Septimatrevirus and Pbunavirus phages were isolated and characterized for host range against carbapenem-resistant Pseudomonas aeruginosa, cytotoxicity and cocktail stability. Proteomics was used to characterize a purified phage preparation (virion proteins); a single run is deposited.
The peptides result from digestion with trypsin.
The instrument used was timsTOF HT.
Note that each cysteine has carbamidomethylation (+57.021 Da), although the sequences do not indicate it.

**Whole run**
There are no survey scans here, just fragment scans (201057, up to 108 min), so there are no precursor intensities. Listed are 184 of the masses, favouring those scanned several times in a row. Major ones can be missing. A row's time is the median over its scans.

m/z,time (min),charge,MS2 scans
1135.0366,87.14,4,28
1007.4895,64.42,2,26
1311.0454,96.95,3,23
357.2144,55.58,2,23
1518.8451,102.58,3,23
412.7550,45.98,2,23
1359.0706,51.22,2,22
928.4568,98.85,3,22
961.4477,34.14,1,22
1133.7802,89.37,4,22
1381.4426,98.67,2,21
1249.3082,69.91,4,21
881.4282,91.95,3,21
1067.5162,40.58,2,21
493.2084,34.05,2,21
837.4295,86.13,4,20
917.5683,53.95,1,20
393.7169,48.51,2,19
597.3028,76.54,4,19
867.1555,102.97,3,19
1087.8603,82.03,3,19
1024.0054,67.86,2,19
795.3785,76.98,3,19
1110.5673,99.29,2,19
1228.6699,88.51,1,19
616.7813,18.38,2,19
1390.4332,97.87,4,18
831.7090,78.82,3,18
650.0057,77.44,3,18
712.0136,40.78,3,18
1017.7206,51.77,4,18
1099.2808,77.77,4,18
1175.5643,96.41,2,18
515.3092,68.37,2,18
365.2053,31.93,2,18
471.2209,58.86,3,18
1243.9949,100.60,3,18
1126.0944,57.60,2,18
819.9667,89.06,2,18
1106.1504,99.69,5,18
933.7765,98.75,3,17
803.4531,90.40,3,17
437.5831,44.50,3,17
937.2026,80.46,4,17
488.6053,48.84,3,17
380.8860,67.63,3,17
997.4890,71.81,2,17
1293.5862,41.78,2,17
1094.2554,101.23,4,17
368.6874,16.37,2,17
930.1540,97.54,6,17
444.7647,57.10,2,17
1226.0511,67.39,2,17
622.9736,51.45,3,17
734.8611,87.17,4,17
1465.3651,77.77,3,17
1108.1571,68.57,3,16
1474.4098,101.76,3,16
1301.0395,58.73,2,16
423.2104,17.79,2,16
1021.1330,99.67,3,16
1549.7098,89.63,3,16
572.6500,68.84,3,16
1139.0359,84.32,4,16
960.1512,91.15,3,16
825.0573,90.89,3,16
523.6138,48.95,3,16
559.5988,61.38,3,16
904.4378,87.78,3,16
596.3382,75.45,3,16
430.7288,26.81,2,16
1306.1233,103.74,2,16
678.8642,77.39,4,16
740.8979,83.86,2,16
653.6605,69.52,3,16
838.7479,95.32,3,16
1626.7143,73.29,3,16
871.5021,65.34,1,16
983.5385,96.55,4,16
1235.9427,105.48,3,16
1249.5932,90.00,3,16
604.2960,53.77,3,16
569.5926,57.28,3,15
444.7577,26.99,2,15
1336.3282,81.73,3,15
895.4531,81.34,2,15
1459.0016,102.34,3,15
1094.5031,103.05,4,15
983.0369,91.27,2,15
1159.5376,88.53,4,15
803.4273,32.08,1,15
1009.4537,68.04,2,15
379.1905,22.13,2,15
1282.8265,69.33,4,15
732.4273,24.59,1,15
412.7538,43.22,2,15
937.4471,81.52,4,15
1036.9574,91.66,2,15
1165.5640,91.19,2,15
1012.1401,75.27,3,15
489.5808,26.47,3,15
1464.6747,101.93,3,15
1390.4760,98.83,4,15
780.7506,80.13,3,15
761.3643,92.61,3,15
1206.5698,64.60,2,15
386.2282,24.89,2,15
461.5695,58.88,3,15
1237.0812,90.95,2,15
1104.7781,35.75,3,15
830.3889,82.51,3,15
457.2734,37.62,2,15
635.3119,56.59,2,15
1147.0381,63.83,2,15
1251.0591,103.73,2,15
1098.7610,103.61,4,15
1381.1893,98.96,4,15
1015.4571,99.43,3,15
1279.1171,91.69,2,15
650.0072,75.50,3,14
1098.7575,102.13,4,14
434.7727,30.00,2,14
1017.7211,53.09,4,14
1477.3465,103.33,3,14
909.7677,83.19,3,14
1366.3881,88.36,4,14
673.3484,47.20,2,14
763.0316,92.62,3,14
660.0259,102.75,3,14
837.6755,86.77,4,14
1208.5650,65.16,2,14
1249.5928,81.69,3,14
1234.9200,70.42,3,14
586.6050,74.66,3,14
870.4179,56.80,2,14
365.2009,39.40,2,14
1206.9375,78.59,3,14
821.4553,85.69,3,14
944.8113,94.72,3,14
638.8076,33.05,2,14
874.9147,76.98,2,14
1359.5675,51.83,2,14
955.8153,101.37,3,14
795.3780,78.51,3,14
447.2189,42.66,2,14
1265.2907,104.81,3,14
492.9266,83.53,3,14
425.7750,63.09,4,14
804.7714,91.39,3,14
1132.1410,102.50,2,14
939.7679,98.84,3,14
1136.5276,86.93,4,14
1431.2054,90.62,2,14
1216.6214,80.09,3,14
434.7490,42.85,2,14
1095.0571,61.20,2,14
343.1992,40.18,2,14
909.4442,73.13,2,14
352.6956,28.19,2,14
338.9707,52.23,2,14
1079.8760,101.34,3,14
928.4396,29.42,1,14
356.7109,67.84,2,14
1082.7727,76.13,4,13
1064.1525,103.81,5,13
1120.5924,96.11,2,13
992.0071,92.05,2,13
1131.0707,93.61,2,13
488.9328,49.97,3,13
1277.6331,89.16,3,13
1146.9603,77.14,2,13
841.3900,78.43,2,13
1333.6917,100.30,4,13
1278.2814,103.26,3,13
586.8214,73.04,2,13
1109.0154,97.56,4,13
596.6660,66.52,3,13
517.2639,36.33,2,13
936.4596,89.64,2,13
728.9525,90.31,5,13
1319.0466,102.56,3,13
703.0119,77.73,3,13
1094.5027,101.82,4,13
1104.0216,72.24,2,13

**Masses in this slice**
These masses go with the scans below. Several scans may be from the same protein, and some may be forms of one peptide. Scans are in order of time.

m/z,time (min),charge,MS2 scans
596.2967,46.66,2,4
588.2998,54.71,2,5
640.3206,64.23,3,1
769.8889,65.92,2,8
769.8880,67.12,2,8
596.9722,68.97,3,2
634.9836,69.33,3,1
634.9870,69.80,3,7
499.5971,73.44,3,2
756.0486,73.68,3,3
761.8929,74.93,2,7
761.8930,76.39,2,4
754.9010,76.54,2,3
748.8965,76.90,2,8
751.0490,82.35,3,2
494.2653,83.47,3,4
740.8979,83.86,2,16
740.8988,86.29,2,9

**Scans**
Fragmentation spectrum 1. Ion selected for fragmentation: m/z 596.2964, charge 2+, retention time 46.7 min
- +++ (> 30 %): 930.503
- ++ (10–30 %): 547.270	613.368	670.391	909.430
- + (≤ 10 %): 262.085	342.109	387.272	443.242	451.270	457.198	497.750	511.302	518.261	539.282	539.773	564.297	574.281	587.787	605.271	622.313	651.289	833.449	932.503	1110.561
Possible peptides:
1) NM[+15.9949]PYGPEVIR (0.99)
Protein: Phage protein (A0A6M4B7D8, Pseudomonas phage Epa15)
Peak identities: 262.085 b2 | 342.109 b3-NH3 | 387.272 y3 | 539.282 y9++ | 564.297 parent-CH4SO++ | 587.787 parent-NH3++ | 613.368 y5 | 670.391 y6 | 833.449 y7 | 930.503 y8

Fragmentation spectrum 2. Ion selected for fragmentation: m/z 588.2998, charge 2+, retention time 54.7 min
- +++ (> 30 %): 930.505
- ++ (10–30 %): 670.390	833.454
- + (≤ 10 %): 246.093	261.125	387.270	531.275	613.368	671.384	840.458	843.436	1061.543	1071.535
Against scan 1, this peptide measures about 15.99 Da lighter. Recurring here: that scan's y3, y5, y6, y7 and y8. Shifted by that mass, divided by the ion's charge: that scan's b2 to 246.093, y9++ to 531.275.
Possible peptides:
1) NMPYGPEVIR (0.99)
Protein: Phage protein (A0A6M4B7D8, Pseudomonas phage Epa15)
Peak identities: 246.093 b2 | 261.125 int. PY | 387.270 y3 | 531.275 y9++ | 613.368 y5 | 670.390 y6 | 833.454 y7 | 930.505 y8 | 1061.543 y9

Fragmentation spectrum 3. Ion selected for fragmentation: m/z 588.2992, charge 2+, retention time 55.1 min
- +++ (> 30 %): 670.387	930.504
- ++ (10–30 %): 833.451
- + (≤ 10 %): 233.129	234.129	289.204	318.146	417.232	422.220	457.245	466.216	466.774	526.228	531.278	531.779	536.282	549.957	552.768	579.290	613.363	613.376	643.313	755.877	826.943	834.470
The same precursor as scan 2 and at about the same time. Shared peaks include scan 2's y5, y6, y7, y8 and y9++.
Possible peptides:
1) NMPYGPEVIR (0.99)
Protein: Phage protein (A0A6M4B7D8, Pseudomonas phage Epa15)
Peak identities: 318.146 int. PYG | 417.232 y7++ | 457.245 y8-NH3++ | 531.278 y9++ | 531.779 y9++ M+1 | 579.290 parent-H2O++ | 613.363 y5 | 643.313 int. PYGPEV | 670.387 y6 | 833.451 y7 | 930.504 y8

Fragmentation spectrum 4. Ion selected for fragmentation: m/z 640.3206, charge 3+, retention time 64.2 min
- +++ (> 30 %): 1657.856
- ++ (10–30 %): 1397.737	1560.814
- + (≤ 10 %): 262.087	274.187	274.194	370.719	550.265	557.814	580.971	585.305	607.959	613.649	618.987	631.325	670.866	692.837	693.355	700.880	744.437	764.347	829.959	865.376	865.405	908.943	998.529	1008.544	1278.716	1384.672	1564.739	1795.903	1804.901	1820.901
Relative to scan 1, this peptide measures about 727.36 Da heavier. The peaks in common include scan 1's b2. Shifted by that mass: that scan's y6 to 1397.737 (y12 here), y7 to 1560.814 (y13 here), y8 to 1657.856 (y14 here).
Possible peptides:
1) NM[+15.9949]PYGPEVIREDLDVR (0.90)
Protein: Phage protein (A0A6M4B7D8, Pseudomonas phage Epa15)
Peak identities: 262.087 b2 | 274.187 y2 | 557.814 y9++ | 618.987 parent-CH4SO+++ | 670.866 y11++ | 998.529 y8-NH3 | 1397.737 y12 | 1560.814 y13 | 1657.856 y14 | 1804.901 y15

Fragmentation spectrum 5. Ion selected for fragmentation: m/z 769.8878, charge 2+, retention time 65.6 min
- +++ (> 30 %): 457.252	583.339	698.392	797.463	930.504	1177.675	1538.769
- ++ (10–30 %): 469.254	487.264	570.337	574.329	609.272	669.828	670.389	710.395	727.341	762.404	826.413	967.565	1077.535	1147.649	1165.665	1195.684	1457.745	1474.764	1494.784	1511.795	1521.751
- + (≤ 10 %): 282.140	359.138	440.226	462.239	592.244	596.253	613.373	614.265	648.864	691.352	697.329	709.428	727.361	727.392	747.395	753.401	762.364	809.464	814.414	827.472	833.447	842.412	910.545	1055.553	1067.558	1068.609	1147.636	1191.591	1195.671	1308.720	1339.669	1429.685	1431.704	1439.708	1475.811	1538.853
Compared with scan 1, the neutral mass is about 347.18 Da heavier. Recurring here: that scan's y5, y6, y7 and y8. Shifted by that mass: scan 1's b2 to 609.272 (b5 here).
Possible peptides:
1) VTFNM[+15.9949]PYGPEVIR (0.99)
Protein: Phage protein (A0A6M4B7D8, Pseudomonas phage Epa15)
Peak identities: 462.239 b4 | 592.244 b5-NH3 | 609.272 b5 | 613.373 y5 | 669.828 y11++ | 670.389 y6 | 833.447 y7 | 930.504 y8 | 1077.535 y9 | 1191.591 y10 | 1439.708 y12 | 1538.769 parent

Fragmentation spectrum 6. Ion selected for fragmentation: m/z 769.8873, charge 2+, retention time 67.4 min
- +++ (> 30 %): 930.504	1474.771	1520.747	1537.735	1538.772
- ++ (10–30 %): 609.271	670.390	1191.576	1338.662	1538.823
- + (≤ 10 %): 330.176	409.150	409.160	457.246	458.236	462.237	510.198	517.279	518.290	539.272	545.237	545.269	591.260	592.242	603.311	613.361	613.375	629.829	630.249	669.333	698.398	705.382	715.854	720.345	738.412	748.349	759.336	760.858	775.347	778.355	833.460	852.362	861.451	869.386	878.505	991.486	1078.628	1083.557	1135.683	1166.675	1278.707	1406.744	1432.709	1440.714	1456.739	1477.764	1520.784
Same precursor as scan 5, but 2 min later. The peaks in common include scan 5's b4, b5, y5, y6, y7, y8 and y10.
Possible peptides:
1) VTFNM[+15.9949]PYGPEVIR (0.99)
Protein: Phage protein (A0A6M4B7D8, Pseudomonas phage Epa15)
Peak identities: 330.176 b3-H2O | 457.246 y8-NH3++ | 462.237 b4 | 510.198 int. TFNM[+15.9949] | 539.272 y9++ | 545.269 b5-CH4SO | 591.260 b5-H2O | 592.242 b5-NH3 | 609.271 b5 | 613.361 y5 | 670.390 y6 | 720.345 y12++ | 833.460 y7 | 852.362 b7-NH3 | 869.386 b7 | 930.504 y8 | 1191.576 y10 | 1338.662 y11 | 1538.772 parent

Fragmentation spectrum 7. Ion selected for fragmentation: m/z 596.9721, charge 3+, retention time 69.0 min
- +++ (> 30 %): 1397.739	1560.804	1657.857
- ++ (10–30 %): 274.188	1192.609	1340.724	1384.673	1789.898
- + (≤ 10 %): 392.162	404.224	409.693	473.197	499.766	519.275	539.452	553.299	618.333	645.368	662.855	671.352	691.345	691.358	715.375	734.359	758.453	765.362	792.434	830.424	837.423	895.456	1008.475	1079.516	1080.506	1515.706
Possible peptides:
1) MPYGPEVIREDLDVR (0.30)
Protein: Phage protein (A0A6M4B7D8, Pseudomonas phage Epa15), if the peptide is right
Peak identities: 274.188 y2 | 392.162 b3 | 499.766 y8-NH3++ | 1340.724 y11 | 1397.739 y12 | 1515.706 b13 | 1560.804 y13 | 1657.857 y14

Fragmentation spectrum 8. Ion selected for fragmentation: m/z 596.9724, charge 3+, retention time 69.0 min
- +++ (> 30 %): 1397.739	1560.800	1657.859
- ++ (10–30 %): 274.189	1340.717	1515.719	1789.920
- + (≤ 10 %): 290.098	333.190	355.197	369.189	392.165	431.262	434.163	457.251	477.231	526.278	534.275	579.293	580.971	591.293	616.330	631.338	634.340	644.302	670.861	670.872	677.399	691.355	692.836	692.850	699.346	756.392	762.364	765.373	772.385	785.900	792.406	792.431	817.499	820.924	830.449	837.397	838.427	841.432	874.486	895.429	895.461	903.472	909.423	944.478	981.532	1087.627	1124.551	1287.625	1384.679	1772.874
Against scan 4, this peptide measures about 130.04 Da lighter. Recurring here: scan 4's y2, y11++, y12, y13 and y14.
Possible peptides:
1) MPYGPEVIREDLDVR (0.80)
Protein: Phage protein (A0A6M4B7D8, Pseudomonas phage Epa15), if the peptide is right
Peak identities: 274.189 y2 | 392.165 b3 | 591.293 parent-NH3+++ | 644.302 b11++ | 670.861 y11++ | 772.385 y13-NH3++ | 820.924 y14-NH3++ | 1340.717 y11 | 1397.739 y12 | 1515.719 b13 | 1560.800 y13 | 1657.859 y14

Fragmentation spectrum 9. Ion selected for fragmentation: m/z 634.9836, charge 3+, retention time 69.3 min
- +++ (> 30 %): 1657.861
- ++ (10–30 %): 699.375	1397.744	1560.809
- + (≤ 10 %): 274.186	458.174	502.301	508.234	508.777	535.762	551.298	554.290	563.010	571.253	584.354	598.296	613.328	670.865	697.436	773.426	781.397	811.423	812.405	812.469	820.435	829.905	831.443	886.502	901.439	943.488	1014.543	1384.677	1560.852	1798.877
Against scan 4, this peptide measures about 16.01 Da lighter. Recurring here: that scan's y2, y11++, y12, y13 and y14.
Possible peptides:
1) NMPYGPEVIREDLDVR (0.90)
Protein: Phage protein (A0A6M4B7D8, Pseudomonas phage Epa15)
Peak identities: 274.186 y2 | 502.301 y4 | 613.328 y10-H2O++ | 670.865 y11++ | 699.375 y12++ | 820.435 y14-H2O++ | 1397.744 y12 | 1560.809 y13 | 1657.861 y14

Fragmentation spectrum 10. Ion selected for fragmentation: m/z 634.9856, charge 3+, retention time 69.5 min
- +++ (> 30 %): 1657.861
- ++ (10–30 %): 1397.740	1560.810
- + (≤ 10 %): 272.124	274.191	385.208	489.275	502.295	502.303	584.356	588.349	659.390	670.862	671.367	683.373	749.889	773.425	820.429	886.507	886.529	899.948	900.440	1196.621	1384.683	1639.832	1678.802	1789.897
The same precursor as scan 9 and at about the same time. The peaks in common include scan 9's y2, y4, y11++, y12, y13 and y14.
Possible peptides:
1) NMPYGPEVIREDLDVR (0.90)
Protein: Phage protein (A0A6M4B7D8, Pseudomonas phage Epa15)
Peak identities: 274.191 y2 | 502.295 y4 | 670.862 y11++ | 820.429 y14-H2O++ | 1397.740 y12 | 1560.810 y13 | 1639.832 y14-H2O | 1657.861 y14

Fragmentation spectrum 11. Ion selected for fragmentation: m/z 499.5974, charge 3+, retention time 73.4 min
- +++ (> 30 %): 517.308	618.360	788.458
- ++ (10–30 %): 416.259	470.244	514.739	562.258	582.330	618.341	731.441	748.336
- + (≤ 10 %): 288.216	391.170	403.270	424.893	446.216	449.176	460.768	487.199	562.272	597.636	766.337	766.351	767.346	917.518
Possible peptides:
1) ATM[+15.9949]EIFGLTTQLR (0.99)
Protein: Phage protein (A0A6M4B7D8, Pseudomonas phage Epa15)
Peak identities: 416.259 y3 | 449.176 b4 | 517.308 y4 | 562.258 b5 | 618.360 y5 | 731.441 y6 | 748.336 b7-H2O | 766.337 b7 | 788.458 y7 | 917.518 y8-H2O

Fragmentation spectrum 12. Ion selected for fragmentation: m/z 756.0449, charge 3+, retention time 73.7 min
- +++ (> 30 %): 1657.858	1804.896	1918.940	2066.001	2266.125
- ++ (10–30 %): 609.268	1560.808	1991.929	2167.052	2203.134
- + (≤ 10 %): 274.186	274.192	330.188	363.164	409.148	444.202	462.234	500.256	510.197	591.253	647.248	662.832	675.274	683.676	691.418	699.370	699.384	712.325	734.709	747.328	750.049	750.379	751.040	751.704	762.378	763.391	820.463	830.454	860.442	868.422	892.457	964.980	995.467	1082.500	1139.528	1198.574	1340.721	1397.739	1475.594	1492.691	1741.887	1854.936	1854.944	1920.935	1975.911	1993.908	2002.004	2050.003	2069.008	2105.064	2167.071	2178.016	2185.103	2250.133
Relative to scan 4, this peptide measures about 347.17 Da heavier. Shared peaks include scan 4's y2, y12, y13, y14 and y15. Shifted by that mass: scan 4's b2 to 609.268 (b5 here).
Possible peptides:
1) VTFNM[+15.9949]PYGPEVIREDLDVR (0.99)
Protein: Phage protein (A0A6M4B7D8, Pseudomonas phage Epa15)
Peak identities: 274.186 y2 | 363.164 int. TFN | 462.234 b4 | 591.253 b5-H2O | 609.268 b5 | 699.370 y12++ | 734.709 parent-CH4SO+++ | 750.049 parent-H2O+++ | 750.379 parent-NH3+++ | 1340.721 y11 | 1397.739 y12 | 1560.808 y13 | 1657.858 y14 | 1804.896 y15 | 1854.936 y16-CH4SO | 1918.940 y16 | 1975.911 b17-NH3 | 2002.004 y17-CH4SO | 2066.001 y17 | 2167.052 y18 | 2266.125 parent

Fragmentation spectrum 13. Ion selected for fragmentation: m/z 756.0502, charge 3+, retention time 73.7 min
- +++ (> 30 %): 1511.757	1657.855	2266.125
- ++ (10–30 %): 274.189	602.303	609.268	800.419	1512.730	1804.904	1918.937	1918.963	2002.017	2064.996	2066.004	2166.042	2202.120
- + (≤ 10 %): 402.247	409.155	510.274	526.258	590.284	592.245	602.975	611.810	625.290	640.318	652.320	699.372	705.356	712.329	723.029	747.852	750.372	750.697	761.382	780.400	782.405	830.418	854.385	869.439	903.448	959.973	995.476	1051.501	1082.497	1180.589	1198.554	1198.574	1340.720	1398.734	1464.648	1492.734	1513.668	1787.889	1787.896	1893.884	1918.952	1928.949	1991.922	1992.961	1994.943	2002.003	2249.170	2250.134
The same precursor as scan 12 and at about the same time. Shared peaks include that scan's b5, y2, y11, y12++, y14, y15, y16 and y17.
Possible peptides:
1) VTFNM[+15.9949]PYGPEVIREDLDVR (0.90)
Protein: Phage protein (A0A6M4B7D8, Pseudomonas phage Epa15)
Peak identities: 274.189 y2 | 409.155 int. FNM[+15.9949] | 592.245 b5-NH3 | 609.268 b5 | 640.318 y16+++ | 699.372 y12++ | 750.372 parent-NH3+++ | 959.973 y16++ | 1340.720 y11 | 1657.855 y14 | 1787.889 y15-NH3 | 1804.904 y15 | 1918.937 y16 | 1928.949 b17-CH4SO | 1992.961 b17 | 2002.003 y17-CH4SO | 2066.004 y17 | 2266.125 parent
Probable second peptide in the scan: AAEPQQSPIEFPTP, 2+, precursor 756.38. Ions: 590.284 y5 | 712.329 b7 | 800.419 y7 | 1051.501 b10 | 1198.574 b11

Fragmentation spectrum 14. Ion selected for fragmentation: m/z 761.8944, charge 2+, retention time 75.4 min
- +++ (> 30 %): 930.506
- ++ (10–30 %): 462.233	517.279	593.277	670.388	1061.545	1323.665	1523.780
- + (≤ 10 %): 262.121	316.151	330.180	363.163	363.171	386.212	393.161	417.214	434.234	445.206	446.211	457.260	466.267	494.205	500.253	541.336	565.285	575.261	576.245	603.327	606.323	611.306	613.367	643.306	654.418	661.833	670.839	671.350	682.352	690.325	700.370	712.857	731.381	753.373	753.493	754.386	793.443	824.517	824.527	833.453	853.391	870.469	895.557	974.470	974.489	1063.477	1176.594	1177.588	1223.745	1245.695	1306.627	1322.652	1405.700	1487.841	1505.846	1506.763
Relative to scan 6, the neutral mass is about 15.99 Da lighter. The peaks in common include scan 6's b4, y5, y6, y7 and y8. Shifted by that mass: scan 6's b5 to 593.277, b7 to 853.391, y11 to 1322.652.
Possible peptides:
1) VTFNMPYGPEVIR (0.99)
Protein: Phage protein (A0A6M4B7D8, Pseudomonas phage Epa15)
Peak identities: 262.121 int. FN | 330.180 b3-H2O | 393.161 int. FNM | 445.206 b4-NH3 | 462.233 b4 | 494.205 int. TFNM | 575.261 b5-H2O | 576.245 b5-NH3 | 593.277 b5 | 613.367 y5 | 643.306 int. PYGPEV | 661.833 y11++ | 670.388 y6 | 690.325 b6 | 753.373 parent-NH3++ | 833.453 y7 | 853.391 b7 | 930.506 y8 | 1061.545 y9 | 1322.652 y11 | 1405.700 y12-H2O

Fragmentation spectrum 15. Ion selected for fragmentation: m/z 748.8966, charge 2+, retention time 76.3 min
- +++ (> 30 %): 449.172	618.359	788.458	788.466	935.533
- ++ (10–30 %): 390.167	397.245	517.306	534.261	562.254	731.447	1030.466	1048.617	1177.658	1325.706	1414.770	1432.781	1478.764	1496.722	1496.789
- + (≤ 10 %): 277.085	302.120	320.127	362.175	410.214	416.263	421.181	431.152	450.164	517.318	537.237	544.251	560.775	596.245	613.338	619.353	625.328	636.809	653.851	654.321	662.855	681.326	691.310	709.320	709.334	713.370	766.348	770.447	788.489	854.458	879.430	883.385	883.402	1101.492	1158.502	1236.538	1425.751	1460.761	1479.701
Same neutral mass as scan 11, in a different charge state, but 3 min later. Recurring here: scan 11's b4, b5, b7, y3, y4, y5, y6 and y7.
Possible peptides:
1) ATM[+15.9949]EIFGLTTQLR (0.99)
Protein: Phage protein (A0A6M4B7D8, Pseudomonas phage Epa15)
Peak identities: 277.085 int. M[+15.9949]E | 302.120 b3-H2O | 320.127 b3 | 416.263 y3 | 431.152 b4-H2O | 449.172 b4 | 517.306 y4 | 534.261 a5 | 537.237 int. M[+15.9949]EIF | 544.251 b5-H2O | 562.254 b5 | 618.359 y5 | 653.851 y11-H2O++ | 662.855 y11++ | 681.326 a6 | 691.310 b6-H2O | 709.320 b6 | 713.370 y12++ | 731.447 y6 | 766.348 b7 | 770.447 y7-H2O | 788.466 y7 | 879.430 b8 | 935.533 y8 | 1048.617 y9 | 1177.658 y10 | 1425.751 y12 | 1496.789 parent

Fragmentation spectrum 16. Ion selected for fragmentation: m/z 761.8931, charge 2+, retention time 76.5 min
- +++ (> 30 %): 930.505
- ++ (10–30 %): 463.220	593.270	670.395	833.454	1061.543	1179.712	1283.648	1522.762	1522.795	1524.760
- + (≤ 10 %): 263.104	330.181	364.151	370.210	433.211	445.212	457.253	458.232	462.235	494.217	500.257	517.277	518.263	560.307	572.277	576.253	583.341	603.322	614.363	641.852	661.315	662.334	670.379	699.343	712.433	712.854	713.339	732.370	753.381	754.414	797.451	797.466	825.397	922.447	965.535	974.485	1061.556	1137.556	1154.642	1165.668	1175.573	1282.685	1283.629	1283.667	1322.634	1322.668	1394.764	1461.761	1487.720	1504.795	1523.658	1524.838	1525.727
The same precursor as scan 14. Recurring here: that scan's b4, b5, y6, y7, y8, y9 and y11.
Possible peptides:
1) VTFNMPYGPEVIR (0.99)
Protein: Phage protein (A0A6M4B7D8, Pseudomonas phage Epa15)
Peak identities: 330.181 b3-H2O | 445.212 b4-NH3 | 462.235 b4 | 576.253 b5-NH3 | 593.270 b5 | 670.395 y6 | 753.381 parent-NH3++ | 833.454 y7 | 930.505 y8 | 1061.543 y9 | 1175.573 y10 | 1322.668 y11 | 1522.762 parent

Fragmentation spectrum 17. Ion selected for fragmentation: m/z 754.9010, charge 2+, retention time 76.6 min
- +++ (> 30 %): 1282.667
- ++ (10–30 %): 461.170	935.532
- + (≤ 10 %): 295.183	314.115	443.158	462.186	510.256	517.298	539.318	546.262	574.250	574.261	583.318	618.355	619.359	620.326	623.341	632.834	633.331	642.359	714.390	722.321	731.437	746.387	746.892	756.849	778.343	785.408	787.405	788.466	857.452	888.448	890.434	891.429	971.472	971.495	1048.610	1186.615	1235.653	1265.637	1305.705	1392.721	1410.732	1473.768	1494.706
Possible peptides:
1) [+27.9949]-ATMEIFGLTTQLR (0.35)
Protein: Phage protein (A0A6M4B7D8, Pseudomonas phage Epa15), if the peptide is right
Peak identities: 314.115 b3-H2O | 443.158 b4-H2O | 461.170 b4 | 546.262 a5 | 574.250 b5 | 618.355 y5 | 731.437 y6 | 746.387 parent-NH3++ | 746.892 parent-NH3++ M+1 | 778.343 b7 | 788.466 y7 | 891.429 b8 | 935.532 y8 | 1048.610 y9 | 1392.721 y12-NH3

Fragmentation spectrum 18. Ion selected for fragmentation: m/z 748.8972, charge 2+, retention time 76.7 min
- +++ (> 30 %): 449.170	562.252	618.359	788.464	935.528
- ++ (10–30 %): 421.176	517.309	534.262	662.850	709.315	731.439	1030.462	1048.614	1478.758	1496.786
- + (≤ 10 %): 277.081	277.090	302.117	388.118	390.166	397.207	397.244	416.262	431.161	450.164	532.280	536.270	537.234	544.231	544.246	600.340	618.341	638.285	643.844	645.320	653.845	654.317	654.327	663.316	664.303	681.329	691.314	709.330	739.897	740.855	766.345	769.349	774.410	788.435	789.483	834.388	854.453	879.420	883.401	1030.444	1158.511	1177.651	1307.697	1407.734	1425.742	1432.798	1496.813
The same precursor as scan 15 and at about the same time. The peaks in common include scan 15's y5, y6, y7, y8, y9, y10, y11++ and y12.
Possible peptides:
1) ATM[+15.9949]EIFGLTTQLR (0.99)
Protein: Phage protein (A0A6M4B7D8, Pseudomonas phage Epa15)
Peak identities: 302.117 b3-H2O | 390.166 int. M[+15.9949]EI | 416.262 y3 | 421.176 a4 | 431.161 b4-H2O | 449.170 b4 | 517.309 y4 | 534.262 a5 | 537.234 int. M[+15.9949]EIF | 544.246 b5-H2O | 562.252 b5 | 600.340 y5-H2O | 618.359 y5 | 645.320 b6-CH4SO | 653.845 y11-H2O++ | 654.327 y11-NH3++ | 662.850 y11++ | 681.329 a6 | 691.314 b6-H2O | 709.315 b6 | 731.439 y6 | 739.897 parent-H2O++ | 766.345 b7 | 788.464 y7 | 879.420 b8 | 935.528 y8 | 1048.614 y9 | 1177.651 y10 | 1407.734 y12-H2O | 1425.742 y12 | 1496.786 parent

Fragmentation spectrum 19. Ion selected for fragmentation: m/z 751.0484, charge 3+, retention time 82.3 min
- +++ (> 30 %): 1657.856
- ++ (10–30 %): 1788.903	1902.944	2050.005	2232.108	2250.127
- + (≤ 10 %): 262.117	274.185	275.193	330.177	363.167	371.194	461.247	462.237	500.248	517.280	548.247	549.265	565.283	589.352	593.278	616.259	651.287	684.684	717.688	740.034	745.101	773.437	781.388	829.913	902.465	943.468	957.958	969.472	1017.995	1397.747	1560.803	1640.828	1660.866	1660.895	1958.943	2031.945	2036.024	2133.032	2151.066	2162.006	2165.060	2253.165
Possible peptides:
1) VTFNMPYGPEVIREDLDVR isolated at M+1 (0.99)
Protein: Phage protein (A0A6M4B7D8, Pseudomonas phage Epa15)
Peak identities: 274.185 y2 | 330.177 b3-H2O | 363.167 int. TFN | 462.237 b4 | 565.283 a5 | 593.278 b5 | 717.688 y18+++ | 902.465 y7 | 943.468 y16-NH3++ | 1397.747 y12 | 1560.803 y13 | 1640.828 y14-NH3 | 1657.856 y14 | 1788.903 y15 | 1902.944 y16 | 1958.943 b17-H2O | 2050.005 y17 | 2133.032 y18-H2O | 2151.066 y18 | 2250.127 parent

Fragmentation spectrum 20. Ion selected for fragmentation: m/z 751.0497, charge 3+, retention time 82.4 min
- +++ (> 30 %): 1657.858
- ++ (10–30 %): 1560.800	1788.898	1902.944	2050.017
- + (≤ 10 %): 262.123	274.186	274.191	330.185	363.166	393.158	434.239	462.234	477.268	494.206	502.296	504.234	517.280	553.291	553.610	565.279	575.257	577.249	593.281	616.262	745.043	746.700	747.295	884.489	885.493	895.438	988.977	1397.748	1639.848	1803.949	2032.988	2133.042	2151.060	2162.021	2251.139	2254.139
Possible peptides:
1) VTFNMPYGPEVIREDLDVR isolated at M+1 (0.99)
Protein: Phage protein (A0A6M4B7D8, Pseudomonas phage Epa15)
Peak identities: 274.186 y2 | 330.185 b3-H2O | 363.166 int. TFN | 393.158 int. FNM | 434.239 a4 | 462.234 b4 | 494.206 int. TFNM | 502.296 y4 | 565.279 a5 | 575.257 b5-H2O | 593.281 b5 | 745.043 parent-NH3+++ | 988.977 b17++ | 1397.748 y12 | 1560.800 y13 | 1639.848 y14-H2O | 1657.858 y14 | 1788.898 y15 | 1902.944 y16 | 2032.988 y17-NH3 | 2050.017 y17 | 2133.042 y18-H2O | 2151.060 y18

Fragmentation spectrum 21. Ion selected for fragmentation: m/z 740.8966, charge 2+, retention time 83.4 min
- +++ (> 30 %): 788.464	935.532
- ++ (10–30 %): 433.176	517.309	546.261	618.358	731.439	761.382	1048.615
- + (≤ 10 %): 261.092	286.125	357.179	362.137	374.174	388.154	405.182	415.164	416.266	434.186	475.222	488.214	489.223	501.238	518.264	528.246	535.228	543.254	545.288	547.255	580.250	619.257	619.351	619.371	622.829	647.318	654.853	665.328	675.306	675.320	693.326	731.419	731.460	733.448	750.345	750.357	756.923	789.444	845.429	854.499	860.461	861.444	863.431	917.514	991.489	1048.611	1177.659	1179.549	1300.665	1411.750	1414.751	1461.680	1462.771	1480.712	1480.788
Compared with scan 11, the neutral mass is about 15.99 Da lighter. The peaks in common include scan 11's y3, y4, y5, y6 and y7. Moved by the same mass: that scan's b4 to 433.176, b5 to 546.261, b7 to 750.345.
Possible peptides:
1) ATMEIFGLTTQLR (0.99)
Protein: Phage protein (A0A6M4B7D8, Pseudomonas phage Epa15)
Peak identities: 261.092 int. ME | 286.125 b3-H2O | 362.137 int. TME | 374.174 int. MEI | 405.182 a4 | 415.164 b4-H2O | 416.266 y3 | 433.176 b4 | 475.222 int. TMEI | 517.309 y4 | 518.264 a5 | 528.246 b5-H2O | 546.261 b5 | 618.358 y5 | 654.853 y11++ | 675.320 b6-H2O | 693.326 b6 | 731.439 y6 | 750.345 b7 | 788.464 y7 | 845.429 b8-H2O | 863.431 b8 | 917.514 y8-H2O | 935.532 y8 | 1048.615 y9 | 1177.659 y10 | 1480.788 parent
Probable second peptide in the scan: GELGMMVGTLEEGR, 2+, precursor 739.85. Ions: 357.179 b4 | 619.257 b6 | 761.382 y7 | 991.489 y9 | 1179.549 y11

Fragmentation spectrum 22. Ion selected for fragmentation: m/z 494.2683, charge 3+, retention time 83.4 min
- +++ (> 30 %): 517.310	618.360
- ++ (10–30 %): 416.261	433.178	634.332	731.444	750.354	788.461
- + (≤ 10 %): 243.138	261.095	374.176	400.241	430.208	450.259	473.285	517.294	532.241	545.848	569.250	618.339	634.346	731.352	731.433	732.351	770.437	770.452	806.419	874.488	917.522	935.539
The same neutral mass as scan 21, at another charge and at about the same time. The peaks in common include scan 21's b4, b7, y3, y4, y5, y6, y7 and y8.
Possible peptides:
1) ATMEIFGLTTQLR (0.99)
Protein: Phage protein (A0A6M4B7D8, Pseudomonas phage Epa15)
Peak identities: 374.176 int. MEI | 416.261 y3 | 433.178 b4 | 517.310 y4 | 618.360 y5 | 731.444 y6 | 732.351 b7-H2O | 750.354 b7 | 770.452 y7-H2O | 788.461 y7 | 917.522 y8-H2O | 935.539 y8

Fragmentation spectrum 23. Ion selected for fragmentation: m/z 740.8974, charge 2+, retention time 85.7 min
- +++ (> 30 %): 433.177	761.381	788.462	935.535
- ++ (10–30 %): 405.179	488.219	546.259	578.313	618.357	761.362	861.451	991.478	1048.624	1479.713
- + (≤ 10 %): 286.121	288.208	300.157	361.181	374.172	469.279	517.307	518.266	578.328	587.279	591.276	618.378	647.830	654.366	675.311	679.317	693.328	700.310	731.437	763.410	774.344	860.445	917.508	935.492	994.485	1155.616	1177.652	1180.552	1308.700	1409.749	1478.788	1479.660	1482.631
Same precursor as scan 21, but 2 min later. The peaks in common include scan 21's b6, y4, y5, y6, y7, y8, y9 and y10.
Possible peptides:
1) ATMEIFGLTTQLR (0.99)
Protein: Phage protein (A0A6M4B7D8, Pseudomonas phage Epa15)
Peak identities: 286.121 b3-H2O | 288.208 y2 | 374.172 int. MEI | 405.179 a4 | 433.177 b4 | 517.307 y4 | 518.266 a5 | 546.259 b5 | 618.357 y5 | 675.311 b6-H2O | 693.328 b6 | 731.437 y6 | 788.462 y7 | 935.535 y8 | 1048.624 y9 | 1177.652 y10 | 1308.700 y11 | 1409.749 y12
Probable second peptide in the scan: GELGMMVGTLEEGR, 2+, precursor 739.85. Ions: 300.157 b3 | 361.181 y3 | 488.219 b5 | 761.381 y7 | 860.445 y8

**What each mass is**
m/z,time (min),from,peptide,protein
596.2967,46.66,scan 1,NM[+15.9949]PYGPEVIR,Phage protein (A0A6M4B7D8)
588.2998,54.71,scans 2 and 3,NMPYGPEVIR,Phage protein (A0A6M4B7D8)
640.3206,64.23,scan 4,NM[+15.9949]PYGPEVIREDLDVR,Phage protein (A0A6M4B7D8)
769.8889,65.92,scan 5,VTFNM[+15.9949]PYGPEVIR,Phage protein (A0A6M4B7D8)
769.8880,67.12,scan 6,VTFNM[+15.9949]PYGPEVIR,Phage protein (A0A6M4B7D8)
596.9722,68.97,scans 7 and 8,MPYGPEVIREDLDVR (uncertain),"Phage protein (A0A6M4B7D8), if the peptide is right"
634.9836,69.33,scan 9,NMPYGPEVIREDLDVR,Phage protein (A0A6M4B7D8)
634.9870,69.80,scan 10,NMPYGPEVIREDLDVR,Phage protein (A0A6M4B7D8)
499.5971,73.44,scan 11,ATM[+15.9949]EIFGLTTQLR,Phage protein (A0A6M4B7D8)
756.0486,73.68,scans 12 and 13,VTFNM[+15.9949]PYGPEVIREDLDVR,Phage protein (A0A6M4B7D8)
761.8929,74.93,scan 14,VTFNMPYGPEVIR,Phage protein (A0A6M4B7D8)
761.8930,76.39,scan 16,VTFNMPYGPEVIR,Phage protein (A0A6M4B7D8)
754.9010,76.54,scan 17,[+27.9949]-ATMEIFGLTTQLR (only a guess),"Phage protein (A0A6M4B7D8), if the peptide is right"
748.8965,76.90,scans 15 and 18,ATM[+15.9949]EIFGLTTQLR,Phage protein (A0A6M4B7D8)
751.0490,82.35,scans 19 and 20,VTFNMPYGPEVIREDLDVR isolated at M+1,Phage protein (A0A6M4B7D8)
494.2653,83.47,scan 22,ATMEIFGLTTQLR,Phage protein (A0A6M4B7D8)
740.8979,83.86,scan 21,ATMEIFGLTTQLR,Phage protein (A0A6M4B7D8)
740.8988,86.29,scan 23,ATMEIFGLTTQLR,Phage protein (A0A6M4B7D8)

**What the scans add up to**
- Scans 1, 2, 3, 4, 5, 6, 9, 10, 11, 12, 13, 14, 15, 16, 18, 19, 20, 21, 22 and 23: 5 peptides of Phage protein (A0A6M4B7D8, Pseudomonas phage Epa15). These scans cover residues 8-26 and 40-52 of its 287 residues. Scans 7, 8 and 17 may belong here too.